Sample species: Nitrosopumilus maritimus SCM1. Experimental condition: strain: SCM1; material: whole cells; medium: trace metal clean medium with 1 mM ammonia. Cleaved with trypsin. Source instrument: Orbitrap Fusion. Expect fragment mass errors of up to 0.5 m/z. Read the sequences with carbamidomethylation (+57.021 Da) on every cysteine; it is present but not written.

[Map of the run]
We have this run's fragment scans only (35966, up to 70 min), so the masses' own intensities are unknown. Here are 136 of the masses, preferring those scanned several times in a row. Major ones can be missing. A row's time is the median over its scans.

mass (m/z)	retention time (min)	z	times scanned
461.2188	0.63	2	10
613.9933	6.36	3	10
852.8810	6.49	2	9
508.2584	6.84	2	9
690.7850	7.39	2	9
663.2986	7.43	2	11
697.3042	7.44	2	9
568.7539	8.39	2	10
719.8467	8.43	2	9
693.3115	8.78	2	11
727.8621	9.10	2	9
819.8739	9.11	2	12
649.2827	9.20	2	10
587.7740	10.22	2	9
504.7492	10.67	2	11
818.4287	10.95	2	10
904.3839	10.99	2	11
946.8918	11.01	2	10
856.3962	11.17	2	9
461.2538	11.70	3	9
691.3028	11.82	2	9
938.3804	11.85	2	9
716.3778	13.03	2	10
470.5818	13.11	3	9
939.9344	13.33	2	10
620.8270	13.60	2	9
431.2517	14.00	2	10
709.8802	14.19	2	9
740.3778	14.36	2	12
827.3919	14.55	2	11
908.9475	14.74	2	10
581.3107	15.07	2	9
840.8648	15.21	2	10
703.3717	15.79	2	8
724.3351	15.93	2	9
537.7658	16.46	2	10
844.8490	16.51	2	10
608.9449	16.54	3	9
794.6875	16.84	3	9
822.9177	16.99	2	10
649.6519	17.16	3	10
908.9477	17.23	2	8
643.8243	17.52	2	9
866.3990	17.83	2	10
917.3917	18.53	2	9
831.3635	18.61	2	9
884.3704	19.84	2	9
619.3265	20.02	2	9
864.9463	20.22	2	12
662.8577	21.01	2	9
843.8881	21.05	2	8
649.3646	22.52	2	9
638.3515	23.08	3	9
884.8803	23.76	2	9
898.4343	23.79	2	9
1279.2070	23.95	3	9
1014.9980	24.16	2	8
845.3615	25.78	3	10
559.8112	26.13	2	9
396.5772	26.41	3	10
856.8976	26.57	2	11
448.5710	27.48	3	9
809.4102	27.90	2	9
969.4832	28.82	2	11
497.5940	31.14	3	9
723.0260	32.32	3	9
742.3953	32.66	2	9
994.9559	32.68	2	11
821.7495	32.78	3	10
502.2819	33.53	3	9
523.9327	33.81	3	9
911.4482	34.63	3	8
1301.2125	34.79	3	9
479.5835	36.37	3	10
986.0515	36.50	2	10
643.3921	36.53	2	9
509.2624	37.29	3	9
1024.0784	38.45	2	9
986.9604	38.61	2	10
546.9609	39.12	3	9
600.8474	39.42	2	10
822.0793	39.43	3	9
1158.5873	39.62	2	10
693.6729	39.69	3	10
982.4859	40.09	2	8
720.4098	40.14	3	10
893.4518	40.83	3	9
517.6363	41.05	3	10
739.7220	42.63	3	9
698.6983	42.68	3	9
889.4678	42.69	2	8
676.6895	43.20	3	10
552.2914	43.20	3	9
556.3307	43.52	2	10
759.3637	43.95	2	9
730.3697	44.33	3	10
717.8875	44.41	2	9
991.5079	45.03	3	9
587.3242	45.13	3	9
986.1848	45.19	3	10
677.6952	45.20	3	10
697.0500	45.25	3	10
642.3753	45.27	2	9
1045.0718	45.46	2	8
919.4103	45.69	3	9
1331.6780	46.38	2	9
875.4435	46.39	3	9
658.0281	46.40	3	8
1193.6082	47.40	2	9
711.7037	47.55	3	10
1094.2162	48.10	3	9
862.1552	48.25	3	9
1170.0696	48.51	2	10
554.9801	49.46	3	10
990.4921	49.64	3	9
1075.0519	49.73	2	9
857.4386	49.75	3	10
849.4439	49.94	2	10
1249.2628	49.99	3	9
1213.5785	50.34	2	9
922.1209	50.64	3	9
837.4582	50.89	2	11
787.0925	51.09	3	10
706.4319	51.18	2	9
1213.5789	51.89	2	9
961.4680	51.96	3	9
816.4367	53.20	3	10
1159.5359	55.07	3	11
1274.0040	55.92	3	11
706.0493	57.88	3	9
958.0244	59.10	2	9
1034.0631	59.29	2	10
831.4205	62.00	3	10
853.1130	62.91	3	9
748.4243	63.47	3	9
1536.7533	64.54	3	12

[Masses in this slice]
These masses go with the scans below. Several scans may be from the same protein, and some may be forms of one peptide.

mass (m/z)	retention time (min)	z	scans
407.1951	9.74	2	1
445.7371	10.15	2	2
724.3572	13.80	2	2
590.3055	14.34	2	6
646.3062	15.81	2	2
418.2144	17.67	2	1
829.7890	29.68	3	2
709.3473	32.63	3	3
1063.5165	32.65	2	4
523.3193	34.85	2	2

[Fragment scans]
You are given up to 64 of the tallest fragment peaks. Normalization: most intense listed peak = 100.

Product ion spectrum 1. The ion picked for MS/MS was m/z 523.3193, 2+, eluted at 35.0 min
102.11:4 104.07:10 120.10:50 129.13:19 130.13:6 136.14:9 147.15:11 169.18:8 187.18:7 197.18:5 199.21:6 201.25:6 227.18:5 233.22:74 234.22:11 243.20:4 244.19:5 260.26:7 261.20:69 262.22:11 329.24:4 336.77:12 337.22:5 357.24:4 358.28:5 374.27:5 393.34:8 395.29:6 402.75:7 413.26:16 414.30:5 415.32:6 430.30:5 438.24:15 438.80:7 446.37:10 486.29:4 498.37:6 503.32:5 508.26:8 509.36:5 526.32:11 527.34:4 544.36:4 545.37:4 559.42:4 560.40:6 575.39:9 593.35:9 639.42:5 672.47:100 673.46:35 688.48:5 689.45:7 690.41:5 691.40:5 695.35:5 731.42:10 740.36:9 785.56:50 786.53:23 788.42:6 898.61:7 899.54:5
Explained peaks: {"y1": 147.15, "y2": 260.26, "y4": 446.37, "y5": 575.39, "y6": 672.47, "y6^2": 336.77, "y7": 785.56, "y7^2": 393.34, "y8": 898.61, "b2": 261.20, "b3": 374.27, "b7": 786.53, "b8": 899.54, "y1-H2O": 129.13, "a2": 233.22, "y6 isotope": 673.46}
Peptide call: FLLPESVIK - 99%

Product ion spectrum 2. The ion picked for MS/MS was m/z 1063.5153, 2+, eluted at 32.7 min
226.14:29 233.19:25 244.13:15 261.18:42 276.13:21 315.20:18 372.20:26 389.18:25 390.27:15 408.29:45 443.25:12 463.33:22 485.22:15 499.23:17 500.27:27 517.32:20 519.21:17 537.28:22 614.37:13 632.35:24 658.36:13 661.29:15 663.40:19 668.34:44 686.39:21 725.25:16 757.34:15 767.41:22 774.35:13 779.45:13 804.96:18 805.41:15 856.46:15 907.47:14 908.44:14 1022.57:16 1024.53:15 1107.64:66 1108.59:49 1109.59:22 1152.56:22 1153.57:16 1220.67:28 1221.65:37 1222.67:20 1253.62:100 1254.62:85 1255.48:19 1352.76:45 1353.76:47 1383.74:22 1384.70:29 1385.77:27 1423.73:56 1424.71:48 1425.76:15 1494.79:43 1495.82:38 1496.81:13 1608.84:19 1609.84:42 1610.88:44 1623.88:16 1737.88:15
Explained peaks: {"y3": 408.29, "y4": 537.28, "y5": 668.34, "y6": 767.41, "y8": 1024.53, "y9": 1152.56, "y10": 1253.62, "y11": 1352.76, "y12": 1423.73, "y13": 1494.79, "y14": 1623.88, "y15": 1737.88, "b3": 389.18, "b5": 632.35, "b7": 774.35, "y4-H2O": 519.21, "b3-NH3": 372.20, "b4-H2O": 485.22, "b5-H2O": 614.37, "b6-NH3": 686.39, "b7-NH3": 757.34, "b8-NH3": 856.46, "a2": 233.19, "y2-NH3 or b2-NH3": 244.13, "y2 or b2": 261.18, "y9 isotope": 1153.57, "y10 isotope": 1254.62, "y11 isotope": 1353.76, "y12 isotope": 1424.71, "y13 isotope": 1495.82}
Peptide call: IFQNEAAVTQQEVMEFNK - 99%

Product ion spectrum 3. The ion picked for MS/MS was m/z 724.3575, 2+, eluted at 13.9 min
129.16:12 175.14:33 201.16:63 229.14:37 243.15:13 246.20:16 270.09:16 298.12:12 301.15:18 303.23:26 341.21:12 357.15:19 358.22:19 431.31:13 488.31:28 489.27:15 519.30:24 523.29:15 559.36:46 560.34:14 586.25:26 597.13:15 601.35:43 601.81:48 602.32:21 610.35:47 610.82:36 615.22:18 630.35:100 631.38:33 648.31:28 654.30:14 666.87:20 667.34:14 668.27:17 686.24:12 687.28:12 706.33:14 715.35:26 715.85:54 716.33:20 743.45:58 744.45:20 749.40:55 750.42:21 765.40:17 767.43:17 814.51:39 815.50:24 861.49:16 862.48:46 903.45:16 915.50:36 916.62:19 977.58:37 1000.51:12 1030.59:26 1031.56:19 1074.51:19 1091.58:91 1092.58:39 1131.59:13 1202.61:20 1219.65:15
Explained peaks: {"y1": 175.14, "y2": 303.23, "y4": 519.30, "y5": 648.31, "y6": 749.40, "y7": 862.48, "y8": 977.58, "y9": 1091.58, "y10": 1219.65, "y10^2": 610.35, "y11^2": 666.87, "b2": 229.14, "b3": 357.15, "b5": 586.25, "y5-H2O": 630.35, "y9-NH3": 1074.51, "y10-NH3": 1202.61, "a2": 201.16, "prec-H2O^2": 715.35, "y5-H2O isotope": 631.38, "y6 isotope": 750.42, "y9 isotope": 1092.58}
Peptide call: DLQNDLTESEKR - 99%

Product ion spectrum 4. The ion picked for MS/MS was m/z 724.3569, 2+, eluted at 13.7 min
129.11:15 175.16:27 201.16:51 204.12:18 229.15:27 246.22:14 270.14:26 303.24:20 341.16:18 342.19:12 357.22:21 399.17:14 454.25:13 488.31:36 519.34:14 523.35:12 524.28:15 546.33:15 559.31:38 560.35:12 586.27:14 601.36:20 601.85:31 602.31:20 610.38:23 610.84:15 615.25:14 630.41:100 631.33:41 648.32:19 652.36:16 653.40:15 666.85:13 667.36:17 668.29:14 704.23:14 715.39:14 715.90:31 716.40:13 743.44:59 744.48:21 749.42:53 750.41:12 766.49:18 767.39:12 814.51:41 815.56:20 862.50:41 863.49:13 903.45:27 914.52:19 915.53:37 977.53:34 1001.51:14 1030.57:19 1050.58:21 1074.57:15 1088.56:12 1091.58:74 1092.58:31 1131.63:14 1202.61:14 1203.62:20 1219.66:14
The same precursor as scan 3 and at about the same time. Shared peaks include scan 3's y5, y6, y7, y8, y9, y10, y10^2 and y11^2.
Explained peaks: {"y1": 175.16, "y2": 303.24, "y4": 519.34, "y5": 648.32, "y6": 749.42, "y7": 862.50, "y8": 977.53, "y9": 1091.58, "y9^2": 546.33, "y10": 1219.66, "y10^2": 610.38, "y11^2": 666.85, "b2": 229.15, "b3": 357.22, "b5": 586.27, "y9-NH3": 1074.57, "y10-NH3": 1202.61, "b4-NH3": 454.25, "a2": 201.16, "prec-H2O^2": 715.39, "y6 isotope": 750.41, "y7 isotope": 863.49, "y9 isotope": 1092.58}
Peptide call: DLQNDLTESEKR - 99%

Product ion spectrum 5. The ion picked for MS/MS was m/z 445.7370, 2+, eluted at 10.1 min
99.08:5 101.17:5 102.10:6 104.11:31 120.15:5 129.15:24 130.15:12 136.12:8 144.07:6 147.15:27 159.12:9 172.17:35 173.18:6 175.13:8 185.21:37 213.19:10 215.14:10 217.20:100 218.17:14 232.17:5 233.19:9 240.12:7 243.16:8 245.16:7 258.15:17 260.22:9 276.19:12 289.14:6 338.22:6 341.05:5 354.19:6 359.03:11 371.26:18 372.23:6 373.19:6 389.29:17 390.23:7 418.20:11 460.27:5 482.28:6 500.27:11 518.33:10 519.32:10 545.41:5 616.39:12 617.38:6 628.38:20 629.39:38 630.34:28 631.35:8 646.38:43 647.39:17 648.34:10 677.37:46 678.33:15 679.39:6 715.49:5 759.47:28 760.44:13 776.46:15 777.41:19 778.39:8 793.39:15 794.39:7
Explained peaks: {"y1": 147.15, "y2": 276.19, "y3": 389.29, "y4": 518.33, "y5": 646.38, "y6": 759.47, "b2": 245.16, "b3": 373.19, "y1-H2O": 129.15, "y2-H2O": 258.15, "y4-H2O": 500.27, "y5-H2O": 628.38, "y5-NH3": 629.39, "a2": 217.20, "y3-H2O or y6-H2O^2": 371.26, "y5 isotope": 647.39, "y6 isotope": 760.44}
Peptide call: MIQELEK - 99%

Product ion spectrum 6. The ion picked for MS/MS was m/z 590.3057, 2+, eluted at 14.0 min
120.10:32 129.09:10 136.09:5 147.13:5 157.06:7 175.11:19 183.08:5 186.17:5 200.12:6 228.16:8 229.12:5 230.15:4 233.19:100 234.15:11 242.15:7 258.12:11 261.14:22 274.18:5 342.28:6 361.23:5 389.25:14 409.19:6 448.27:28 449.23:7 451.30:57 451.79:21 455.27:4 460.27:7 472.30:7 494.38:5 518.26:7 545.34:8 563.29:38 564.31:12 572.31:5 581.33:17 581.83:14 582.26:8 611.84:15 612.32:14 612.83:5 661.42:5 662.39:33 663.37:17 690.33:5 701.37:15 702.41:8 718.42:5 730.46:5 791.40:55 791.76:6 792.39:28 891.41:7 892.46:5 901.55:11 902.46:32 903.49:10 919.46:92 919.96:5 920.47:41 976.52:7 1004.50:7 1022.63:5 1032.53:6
Explained peaks: {"y1": 175.11, "y2": 274.18, "y4": 448.27, "y5": 563.29, "y6": 662.39, "y7": 791.40, "y8": 919.46, "y8^2": 460.27, "y9": 1032.53, "b2": 261.14, "b3": 389.25, "b4": 518.26, "y1-H2O": 157.06, "y5-H2O": 545.34, "y8-H2O": 901.55, "y8-NH3": 902.46, "y8-H2O^2": 451.30, "a2": 233.19, "prec-H2O^2": 581.33, "y4 isotope": 449.23, "y5 isotope": 564.31, "y6 isotope": 663.37, "y8-NH3 isotope": 903.49}
Peptide call: FIQEVDSSVR - 99%

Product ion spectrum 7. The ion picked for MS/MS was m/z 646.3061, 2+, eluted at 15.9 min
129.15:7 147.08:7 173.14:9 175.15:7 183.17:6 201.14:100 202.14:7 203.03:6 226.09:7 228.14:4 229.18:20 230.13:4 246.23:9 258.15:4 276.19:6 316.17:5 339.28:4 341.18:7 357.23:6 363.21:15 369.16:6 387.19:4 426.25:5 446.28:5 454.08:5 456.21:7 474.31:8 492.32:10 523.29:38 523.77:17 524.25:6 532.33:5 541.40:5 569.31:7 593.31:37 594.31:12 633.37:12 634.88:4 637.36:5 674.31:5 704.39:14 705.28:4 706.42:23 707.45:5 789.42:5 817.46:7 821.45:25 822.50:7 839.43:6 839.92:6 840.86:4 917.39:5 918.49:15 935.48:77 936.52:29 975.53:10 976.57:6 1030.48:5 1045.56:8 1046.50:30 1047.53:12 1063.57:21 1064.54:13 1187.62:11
Against scan 4, the neutral mass is about 156.10 Da lighter. The peaks in common include scan 4's b2 and b3. Moved by the same mass: that scan's y2 to 147.08 (y1 here), y4 to 363.21 (y3 here), y5 to 492.32 (y4 here), y6 to 593.31 (y5 here), y7 to 706.42 (y6 here).
Explained peaks: {"y1": 147.08, "y2": 276.19, "y3": 363.21, "y4": 492.32, "y5": 593.31, "y6": 706.42, "y7": 821.45, "y8": 935.48, "y9": 1063.57, "y9^2": 532.33, "b2": 229.18, "b3": 357.23, "y1-H2O": 129.15, "y2-H2O": 258.15, "y4-H2O": 474.31, "y8-H2O": 917.39, "y8-NH3": 918.49, "y9-H2O": 1045.56, "y9-NH3": 1046.50, "y9-H2O^2": 523.29, "b3-H2O": 339.28, "b5-NH3": 569.31, "a2": 201.14, "prec-H2O^2": 637.36, "y5 isotope": 594.31, "y6 isotope": 707.45, "y7 isotope": 822.50, "y8 isotope": 936.52, "y9-NH3 isotope": 1047.53, "y9 isotope": 1064.54}
Peptide call: DLQNDLTESEK - 99%

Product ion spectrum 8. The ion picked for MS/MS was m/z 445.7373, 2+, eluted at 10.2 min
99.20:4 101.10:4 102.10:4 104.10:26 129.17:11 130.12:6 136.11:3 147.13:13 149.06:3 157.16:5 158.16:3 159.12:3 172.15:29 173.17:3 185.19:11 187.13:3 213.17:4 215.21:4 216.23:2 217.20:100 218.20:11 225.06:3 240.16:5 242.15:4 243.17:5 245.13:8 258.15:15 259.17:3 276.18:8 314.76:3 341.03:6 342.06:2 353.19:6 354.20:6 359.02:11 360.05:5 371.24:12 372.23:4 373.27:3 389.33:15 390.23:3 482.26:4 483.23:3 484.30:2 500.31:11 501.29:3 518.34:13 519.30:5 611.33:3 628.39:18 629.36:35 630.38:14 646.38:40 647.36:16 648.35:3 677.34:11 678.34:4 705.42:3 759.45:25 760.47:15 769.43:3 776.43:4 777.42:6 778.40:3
Same precursor as scan 5 and at about the same time. The peaks in common include scan 5's b2, y1, y2, y3, y4, y5 and y6.
Explained peaks: {"y1": 147.13, "y2": 276.18, "y3": 389.33, "y4": 518.34, "y5": 646.38, "y6": 759.45, "b2": 245.13, "y1-H2O": 129.17, "y2-H2O": 258.15, "y4-H2O": 500.31, "y5-H2O": 628.39, "y5-NH3": 629.36, "a2": 217.20, "y3-H2O or y6-H2O^2": 371.24, "y3 isotope": 390.23, "y4 isotope": 519.30, "y5-NH3 isotope": 630.38, "y5 isotope": 647.36, "y6 isotope": 760.47}
Peptide call: MIQELEK - 99%

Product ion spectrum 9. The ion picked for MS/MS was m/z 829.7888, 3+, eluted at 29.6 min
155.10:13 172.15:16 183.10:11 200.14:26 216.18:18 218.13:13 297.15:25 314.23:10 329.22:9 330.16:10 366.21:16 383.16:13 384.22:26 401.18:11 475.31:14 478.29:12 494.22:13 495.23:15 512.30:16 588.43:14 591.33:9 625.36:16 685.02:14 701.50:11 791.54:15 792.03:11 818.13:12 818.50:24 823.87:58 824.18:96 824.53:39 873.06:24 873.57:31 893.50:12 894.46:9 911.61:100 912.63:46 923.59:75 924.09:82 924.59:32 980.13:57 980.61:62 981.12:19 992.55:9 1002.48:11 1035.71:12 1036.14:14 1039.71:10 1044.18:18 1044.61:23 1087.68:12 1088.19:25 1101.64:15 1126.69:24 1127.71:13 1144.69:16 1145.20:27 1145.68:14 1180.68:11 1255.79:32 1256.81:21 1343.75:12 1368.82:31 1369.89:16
Explained peaks: {"y2": 218.13, "y4": 475.31, "y5": 588.43, "y6": 701.50, "y8": 911.61, "y9": 1039.71, "y10": 1126.69, "y11": 1255.79, "y12": 1368.82, "y12^2": 685.02, "y14^2": 791.54, "y15^2": 873.06, "y16^2": 923.59, "y17^2": 980.13, "y18^2": 1044.18, "y19^2": 1087.68, "y20^2": 1144.69, "b2": 200.14, "b3": 314.23, "b4": 401.18, "y3-H2O": 329.22, "y3-NH3": 330.16, "b2-NH3": 183.10, "b3-NH3": 297.15, "b4-H2O": 383.16, "b4-NH3": 384.22, "b6-NH3": 625.36, "b9-H2O": 1002.48, "b10-H2O": 1101.64, "a2": 172.15, "a9": 992.55, "prec-H2O^3": 824.18, "y8 isotope": 912.63, "y10 isotope": 1127.71, "y11 isotope": 1256.81, "y12 isotope": 1369.89}
Peptide call: QANSQITYNVIESKPIIIQEAK - 99%

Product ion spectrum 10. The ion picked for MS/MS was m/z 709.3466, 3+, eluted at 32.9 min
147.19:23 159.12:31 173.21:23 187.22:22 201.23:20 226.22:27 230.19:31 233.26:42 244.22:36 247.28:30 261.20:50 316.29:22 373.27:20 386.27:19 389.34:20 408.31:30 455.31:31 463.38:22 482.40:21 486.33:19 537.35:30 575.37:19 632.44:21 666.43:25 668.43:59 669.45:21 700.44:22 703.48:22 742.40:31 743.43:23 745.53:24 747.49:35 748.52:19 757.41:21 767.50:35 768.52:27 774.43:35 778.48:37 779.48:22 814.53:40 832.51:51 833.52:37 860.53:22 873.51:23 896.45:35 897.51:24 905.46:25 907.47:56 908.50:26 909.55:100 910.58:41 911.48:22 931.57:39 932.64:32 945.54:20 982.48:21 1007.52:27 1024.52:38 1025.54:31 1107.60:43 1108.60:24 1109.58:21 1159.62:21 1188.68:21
Same neutral mass as scan 2, at another charge and at about the same time. Shared peaks include scan 2's b3, b5, b7, y3, y4, y5, y6 and y8.
Explained peaks: {"y1": 147.19, "y3": 408.31, "y4": 537.35, "y5": 668.43, "y6": 767.50, "y7": 896.45, "y8": 1024.52, "b3": 389.34, "b5": 632.44, "b7": 774.43, "b8": 873.51, "b4-NH3": 486.33, "b7-NH3": 757.41, "a2": 233.26, "y2 or b2": 261.20, "y5 isotope": 669.45, "y7 isotope": 897.51, "y8 isotope": 1025.54}
Peptide call: IFQNEAAVTQQEVMEFNK - 99%

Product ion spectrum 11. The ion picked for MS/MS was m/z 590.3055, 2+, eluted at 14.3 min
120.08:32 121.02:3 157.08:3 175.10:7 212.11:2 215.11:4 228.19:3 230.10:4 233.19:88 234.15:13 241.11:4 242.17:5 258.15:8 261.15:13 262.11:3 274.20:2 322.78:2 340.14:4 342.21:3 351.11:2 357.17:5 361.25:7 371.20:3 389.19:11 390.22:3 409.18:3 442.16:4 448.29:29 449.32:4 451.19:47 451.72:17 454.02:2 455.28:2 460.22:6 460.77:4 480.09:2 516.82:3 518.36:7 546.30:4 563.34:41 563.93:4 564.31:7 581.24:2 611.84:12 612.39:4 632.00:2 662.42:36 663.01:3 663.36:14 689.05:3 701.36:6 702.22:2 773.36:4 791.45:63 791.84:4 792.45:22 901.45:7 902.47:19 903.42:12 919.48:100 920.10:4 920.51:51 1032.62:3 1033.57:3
Same precursor as scan 6 and at about the same time. The peaks in common include scan 6's y2, y4, y5, y6, y7, y8, y8^2 and y9.
Explained peaks: {"y1": 175.10, "y2": 274.20, "y4": 448.29, "y5": 563.34, "y6": 662.42, "y7": 791.45, "y8": 919.48, "y8^2": 460.22, "y9": 1032.62, "y9^2": 516.82, "b2": 261.15, "b3": 389.19, "b4": 518.36, "y1-H2O": 157.08, "y5-NH3": 546.30, "y7-H2O": 773.36, "y8-H2O": 901.45, "y8-NH3": 902.47, "b3-H2O": 371.20, "a2": 233.19, "y8-H2O^2 or y8-NH3^2": 451.72, "b3 isotope": 390.22, "y4 isotope": 449.32, "y8-NH3 isotope": 903.42}
Peptide call: FIQEVDSSVR - 99%

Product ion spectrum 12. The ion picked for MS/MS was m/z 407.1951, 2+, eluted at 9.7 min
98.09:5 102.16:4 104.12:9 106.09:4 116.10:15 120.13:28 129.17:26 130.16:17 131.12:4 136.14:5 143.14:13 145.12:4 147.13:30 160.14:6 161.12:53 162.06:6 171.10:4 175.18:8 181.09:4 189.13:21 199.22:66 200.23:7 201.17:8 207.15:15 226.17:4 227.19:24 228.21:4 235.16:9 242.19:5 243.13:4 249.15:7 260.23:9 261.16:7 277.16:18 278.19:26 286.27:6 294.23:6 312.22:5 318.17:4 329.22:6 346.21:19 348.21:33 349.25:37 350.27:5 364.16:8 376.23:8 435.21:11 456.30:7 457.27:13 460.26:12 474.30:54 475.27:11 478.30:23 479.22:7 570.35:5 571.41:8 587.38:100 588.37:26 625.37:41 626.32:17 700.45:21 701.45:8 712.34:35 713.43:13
Explained peaks: {"y1": 147.13, "y2": 278.19, "y3": 349.25, "y4": 478.30, "y5": 625.37, "y6": 712.34, "b2": 189.13, "y1-H2O": 129.17, "y2-H2O": 260.23, "y4-H2O": 460.26, "b2-H2O": 171.10, "b3-H2O": 318.17, "a2": 161.12, "imm M": 104.12, "imm F": 120.13, "y3 isotope": 350.27, "y4 isotope": 479.22, "y5 isotope": 626.32, "y6 isotope": 713.43}
Peptide call: TSFEAMK - 99%

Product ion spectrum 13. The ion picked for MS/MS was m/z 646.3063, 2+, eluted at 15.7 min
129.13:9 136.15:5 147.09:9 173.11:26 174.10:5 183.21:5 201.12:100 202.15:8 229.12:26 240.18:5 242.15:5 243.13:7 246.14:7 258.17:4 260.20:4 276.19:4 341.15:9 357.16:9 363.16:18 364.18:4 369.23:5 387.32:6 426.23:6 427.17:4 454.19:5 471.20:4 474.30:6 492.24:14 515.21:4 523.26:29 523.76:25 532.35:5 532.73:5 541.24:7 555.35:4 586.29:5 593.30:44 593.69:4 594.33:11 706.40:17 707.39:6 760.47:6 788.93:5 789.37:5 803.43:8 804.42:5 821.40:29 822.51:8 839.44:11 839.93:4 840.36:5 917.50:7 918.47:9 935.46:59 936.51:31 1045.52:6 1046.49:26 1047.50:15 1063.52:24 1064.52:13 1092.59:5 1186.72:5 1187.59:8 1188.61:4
The same precursor as scan 7 and at about the same time. Shared peaks include that scan's y3, y4, y5, y6, y7, y8, y9 and y9^2.
Explained peaks: {"y1": 147.09, "y2": 276.19, "y3": 363.16, "y4": 492.24, "y5": 593.30, "y6": 706.40, "y7": 821.40, "y8": 935.46, "y9": 1063.52, "y9^2": 532.35, "b2": 229.12, "b3": 357.16, "b4": 471.20, "b5": 586.29, "y1-H2O": 129.13, "y2-H2O": 258.17, "y4-H2O": 474.30, "y7-H2O": 803.43, "y8-H2O": 917.50, "y8-NH3": 918.47, "y9-H2O": 1045.52, "y9-NH3": 1046.49, "y9-H2O^2": 523.26, "b4-NH3": 454.19, "a2": 201.12, "y3 isotope": 364.18, "y6 isotope": 707.39, "y7 isotope": 822.51, "y8 isotope": 936.51, "y9-NH3 isotope": 1047.50, "y9 isotope": 1064.52}
Peptide call: DLQNDLTESEK - 99%

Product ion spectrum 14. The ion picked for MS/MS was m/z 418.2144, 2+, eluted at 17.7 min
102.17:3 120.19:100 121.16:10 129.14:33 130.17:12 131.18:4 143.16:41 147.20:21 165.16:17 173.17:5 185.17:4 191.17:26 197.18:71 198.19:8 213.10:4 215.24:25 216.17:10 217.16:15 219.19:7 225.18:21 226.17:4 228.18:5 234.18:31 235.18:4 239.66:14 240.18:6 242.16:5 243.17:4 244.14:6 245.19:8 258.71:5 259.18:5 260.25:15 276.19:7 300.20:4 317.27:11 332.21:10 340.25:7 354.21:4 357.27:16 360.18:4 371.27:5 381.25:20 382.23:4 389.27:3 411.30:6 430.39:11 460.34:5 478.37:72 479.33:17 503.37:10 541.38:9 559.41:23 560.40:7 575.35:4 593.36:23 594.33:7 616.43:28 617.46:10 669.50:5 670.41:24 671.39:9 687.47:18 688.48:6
Explained peaks: {"y1": 147.20, "y2": 234.18, "y3": 381.25, "y4": 478.37, "y4^2": 239.66, "y5": 593.36, "b2": 243.17, "y1-H2O": 129.14, "y2-NH3": 217.16, "y4-H2O": 460.34, "y5-H2O": 575.35, "b2-H2O": 225.18, "b3-H2O": 340.25, "a1": 102.17, "a2": 215.24, "imm F": 120.19, "y3 isotope": 382.23, "y4 isotope": 479.33, "y5 isotope": 594.33}
Peptide call: EIDPFSK - 99%

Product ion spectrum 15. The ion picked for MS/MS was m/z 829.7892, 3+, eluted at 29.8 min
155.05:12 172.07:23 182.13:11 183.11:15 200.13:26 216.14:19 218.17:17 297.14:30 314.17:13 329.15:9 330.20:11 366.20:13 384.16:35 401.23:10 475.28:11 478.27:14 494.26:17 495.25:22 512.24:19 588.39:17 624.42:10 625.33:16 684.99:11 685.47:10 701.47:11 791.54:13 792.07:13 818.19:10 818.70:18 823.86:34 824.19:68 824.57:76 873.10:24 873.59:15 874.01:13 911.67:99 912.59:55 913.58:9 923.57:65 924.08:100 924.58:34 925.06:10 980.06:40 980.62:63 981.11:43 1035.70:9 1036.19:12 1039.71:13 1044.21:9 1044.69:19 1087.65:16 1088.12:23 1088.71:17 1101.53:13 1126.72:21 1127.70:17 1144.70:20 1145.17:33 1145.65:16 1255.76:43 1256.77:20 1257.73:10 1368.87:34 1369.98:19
The same precursor as scan 9 and at about the same time. The peaks in common include that scan's y12^2, y14^2, y15^2, y16^2, y17^2, y18^2, y19^2 and y20^2.
Explained peaks: {"y2": 218.17, "y4": 475.28, "y5": 588.39, "y6": 701.47, "y8": 911.67, "y9": 1039.71, "y10": 1126.72, "y11": 1255.76, "y12": 1368.87, "y12^2": 684.99, "y14^2": 791.54, "y15^2": 873.10, "y16^2": 923.57, "y17^2": 980.06, "y18^2": 1044.21, "y19^2": 1087.65, "y20^2": 1144.70, "b2": 200.13, "b3": 314.17, "b4": 401.23, "y3-NH3": 330.20, "b2-H2O": 182.13, "b2-NH3": 183.11, "b3-NH3": 297.14, "b4-NH3": 384.16, "b5-NH3": 512.24, "b6-H2O": 624.42, "b6-NH3": 625.33, "b10-H2O": 1101.53, "a2": 172.07, "prec-H2O^3": 824.19, "y8 isotope": 912.59, "y10 isotope": 1127.70, "y11 isotope": 1256.77, "y12 isotope": 1369.98}
Peptide call: QANSQITYNVIESKPIIIQEAK - 99%

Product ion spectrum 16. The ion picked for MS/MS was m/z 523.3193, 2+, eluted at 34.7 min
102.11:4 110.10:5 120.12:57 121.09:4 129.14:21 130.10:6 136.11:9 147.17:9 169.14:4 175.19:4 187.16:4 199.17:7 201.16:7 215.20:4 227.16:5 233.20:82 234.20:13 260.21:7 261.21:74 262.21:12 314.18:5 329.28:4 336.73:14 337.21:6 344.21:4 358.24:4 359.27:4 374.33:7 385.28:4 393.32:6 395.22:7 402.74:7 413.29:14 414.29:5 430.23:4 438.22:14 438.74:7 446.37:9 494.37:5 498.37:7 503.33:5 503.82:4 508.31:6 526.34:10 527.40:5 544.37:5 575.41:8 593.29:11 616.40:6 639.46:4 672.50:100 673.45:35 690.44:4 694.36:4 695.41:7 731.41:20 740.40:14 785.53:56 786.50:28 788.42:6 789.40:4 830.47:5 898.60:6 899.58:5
Same precursor as scan 1 and at about the same time. The peaks in common include scan 1's y2, y4, y5, y6, y6^2, y7, y7^2 and y8.
Explained peaks: {"y1": 147.17, "y2": 260.21, "y3": 359.27, "y4": 446.37, "y5": 575.41, "y6": 672.50, "y6^2": 336.73, "y7": 785.53, "y7^2": 393.32, "y8": 898.60, "b2": 261.21, "b3": 374.33, "b7": 786.50, "b8": 899.58, "y1-H2O": 129.14, "a2": 233.20, "y6 isotope": 673.45}
Peptide call: FLLPESVIK - 99%

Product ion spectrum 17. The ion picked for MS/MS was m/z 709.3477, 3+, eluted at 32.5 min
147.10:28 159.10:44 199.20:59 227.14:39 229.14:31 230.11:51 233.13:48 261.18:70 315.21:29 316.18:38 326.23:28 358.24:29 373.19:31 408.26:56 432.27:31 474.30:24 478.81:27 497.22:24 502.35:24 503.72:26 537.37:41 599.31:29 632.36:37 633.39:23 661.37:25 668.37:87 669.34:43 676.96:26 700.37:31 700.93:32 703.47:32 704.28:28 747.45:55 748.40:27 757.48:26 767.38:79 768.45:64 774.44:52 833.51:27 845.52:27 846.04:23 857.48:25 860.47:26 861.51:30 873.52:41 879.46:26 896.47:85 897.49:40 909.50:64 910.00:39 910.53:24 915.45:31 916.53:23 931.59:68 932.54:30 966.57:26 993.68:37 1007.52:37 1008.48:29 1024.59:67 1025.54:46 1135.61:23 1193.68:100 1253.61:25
The same precursor as scan 10 and at about the same time. The peaks in common include scan 10's b8, y1, y3, y4, y5, y6, y7 and y8.
Explained peaks: {"y1": 147.10, "y3": 408.26, "y4": 537.37, "y5": 668.37, "y6": 767.38, "y7": 896.47, "y8": 1024.59, "y10": 1253.61, "y11^2": 676.96, "b5": 632.36, "b7": 774.44, "b8": 873.52, "y7-NH3": 879.46, "b7-NH3": 757.48, "b9-H2O^2": 478.81, "a2": 233.13, "a8": 845.52, "y2 or b2": 261.18, "y5 isotope": 669.34, "y7 isotope": 897.49, "y8 isotope": 1025.54}
Peptide call: IFQNEAAVTQQEVMEFNK - 99%

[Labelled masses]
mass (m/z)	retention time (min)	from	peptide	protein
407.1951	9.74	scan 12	TSFEAMK	Carboxypeptidase regulatory-like domain-containing protein (A9A2I6)
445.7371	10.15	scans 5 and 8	MIQELEK	Carboxypeptidase regulatory-like domain-containing protein (A9A2I6)
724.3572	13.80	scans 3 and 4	DLQNDLTESEKR	Carboxypeptidase regulatory-like domain-containing protein (A9A2I6)
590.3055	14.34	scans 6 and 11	FIQEVDSSVR	Carboxypeptidase regulatory-like domain-containing protein (A9A2I6)
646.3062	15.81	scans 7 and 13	DLQNDLTESEK	Carboxypeptidase regulatory-like domain-containing protein (A9A2I6)
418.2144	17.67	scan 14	EIDPFSK	Carboxypeptidase regulatory-like domain-containing protein (A9A2I6)
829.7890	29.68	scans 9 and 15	QANSQITYNVIESKPIIIQEAK	Carboxypeptidase regulatory-like domain-containing protein (A9A2I6)
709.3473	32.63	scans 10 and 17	IFQNEAAVTQQEVMEFNK	Carboxypeptidase regulatory-like domain-containing protein (A9A2I6)
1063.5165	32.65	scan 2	IFQNEAAVTQQEVMEFNK	Carboxypeptidase regulatory-like domain-containing protein (A9A2I6)
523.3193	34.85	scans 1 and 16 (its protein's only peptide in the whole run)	FLLPESVIK	bioB (rests on one peptide)

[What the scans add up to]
- Scans 2, 3, 4, 5, 6, 7, 8, 9, 10, 11, 12, 13, 14, 15 and 17: 8 peptides of Carboxypeptidase regulatory-like domain-containing protein (Nmar_1329, A9A2I6). These scans cover residues 107-128, 139-152, 180-191, 204-213 and 243-267 of its 294 residues.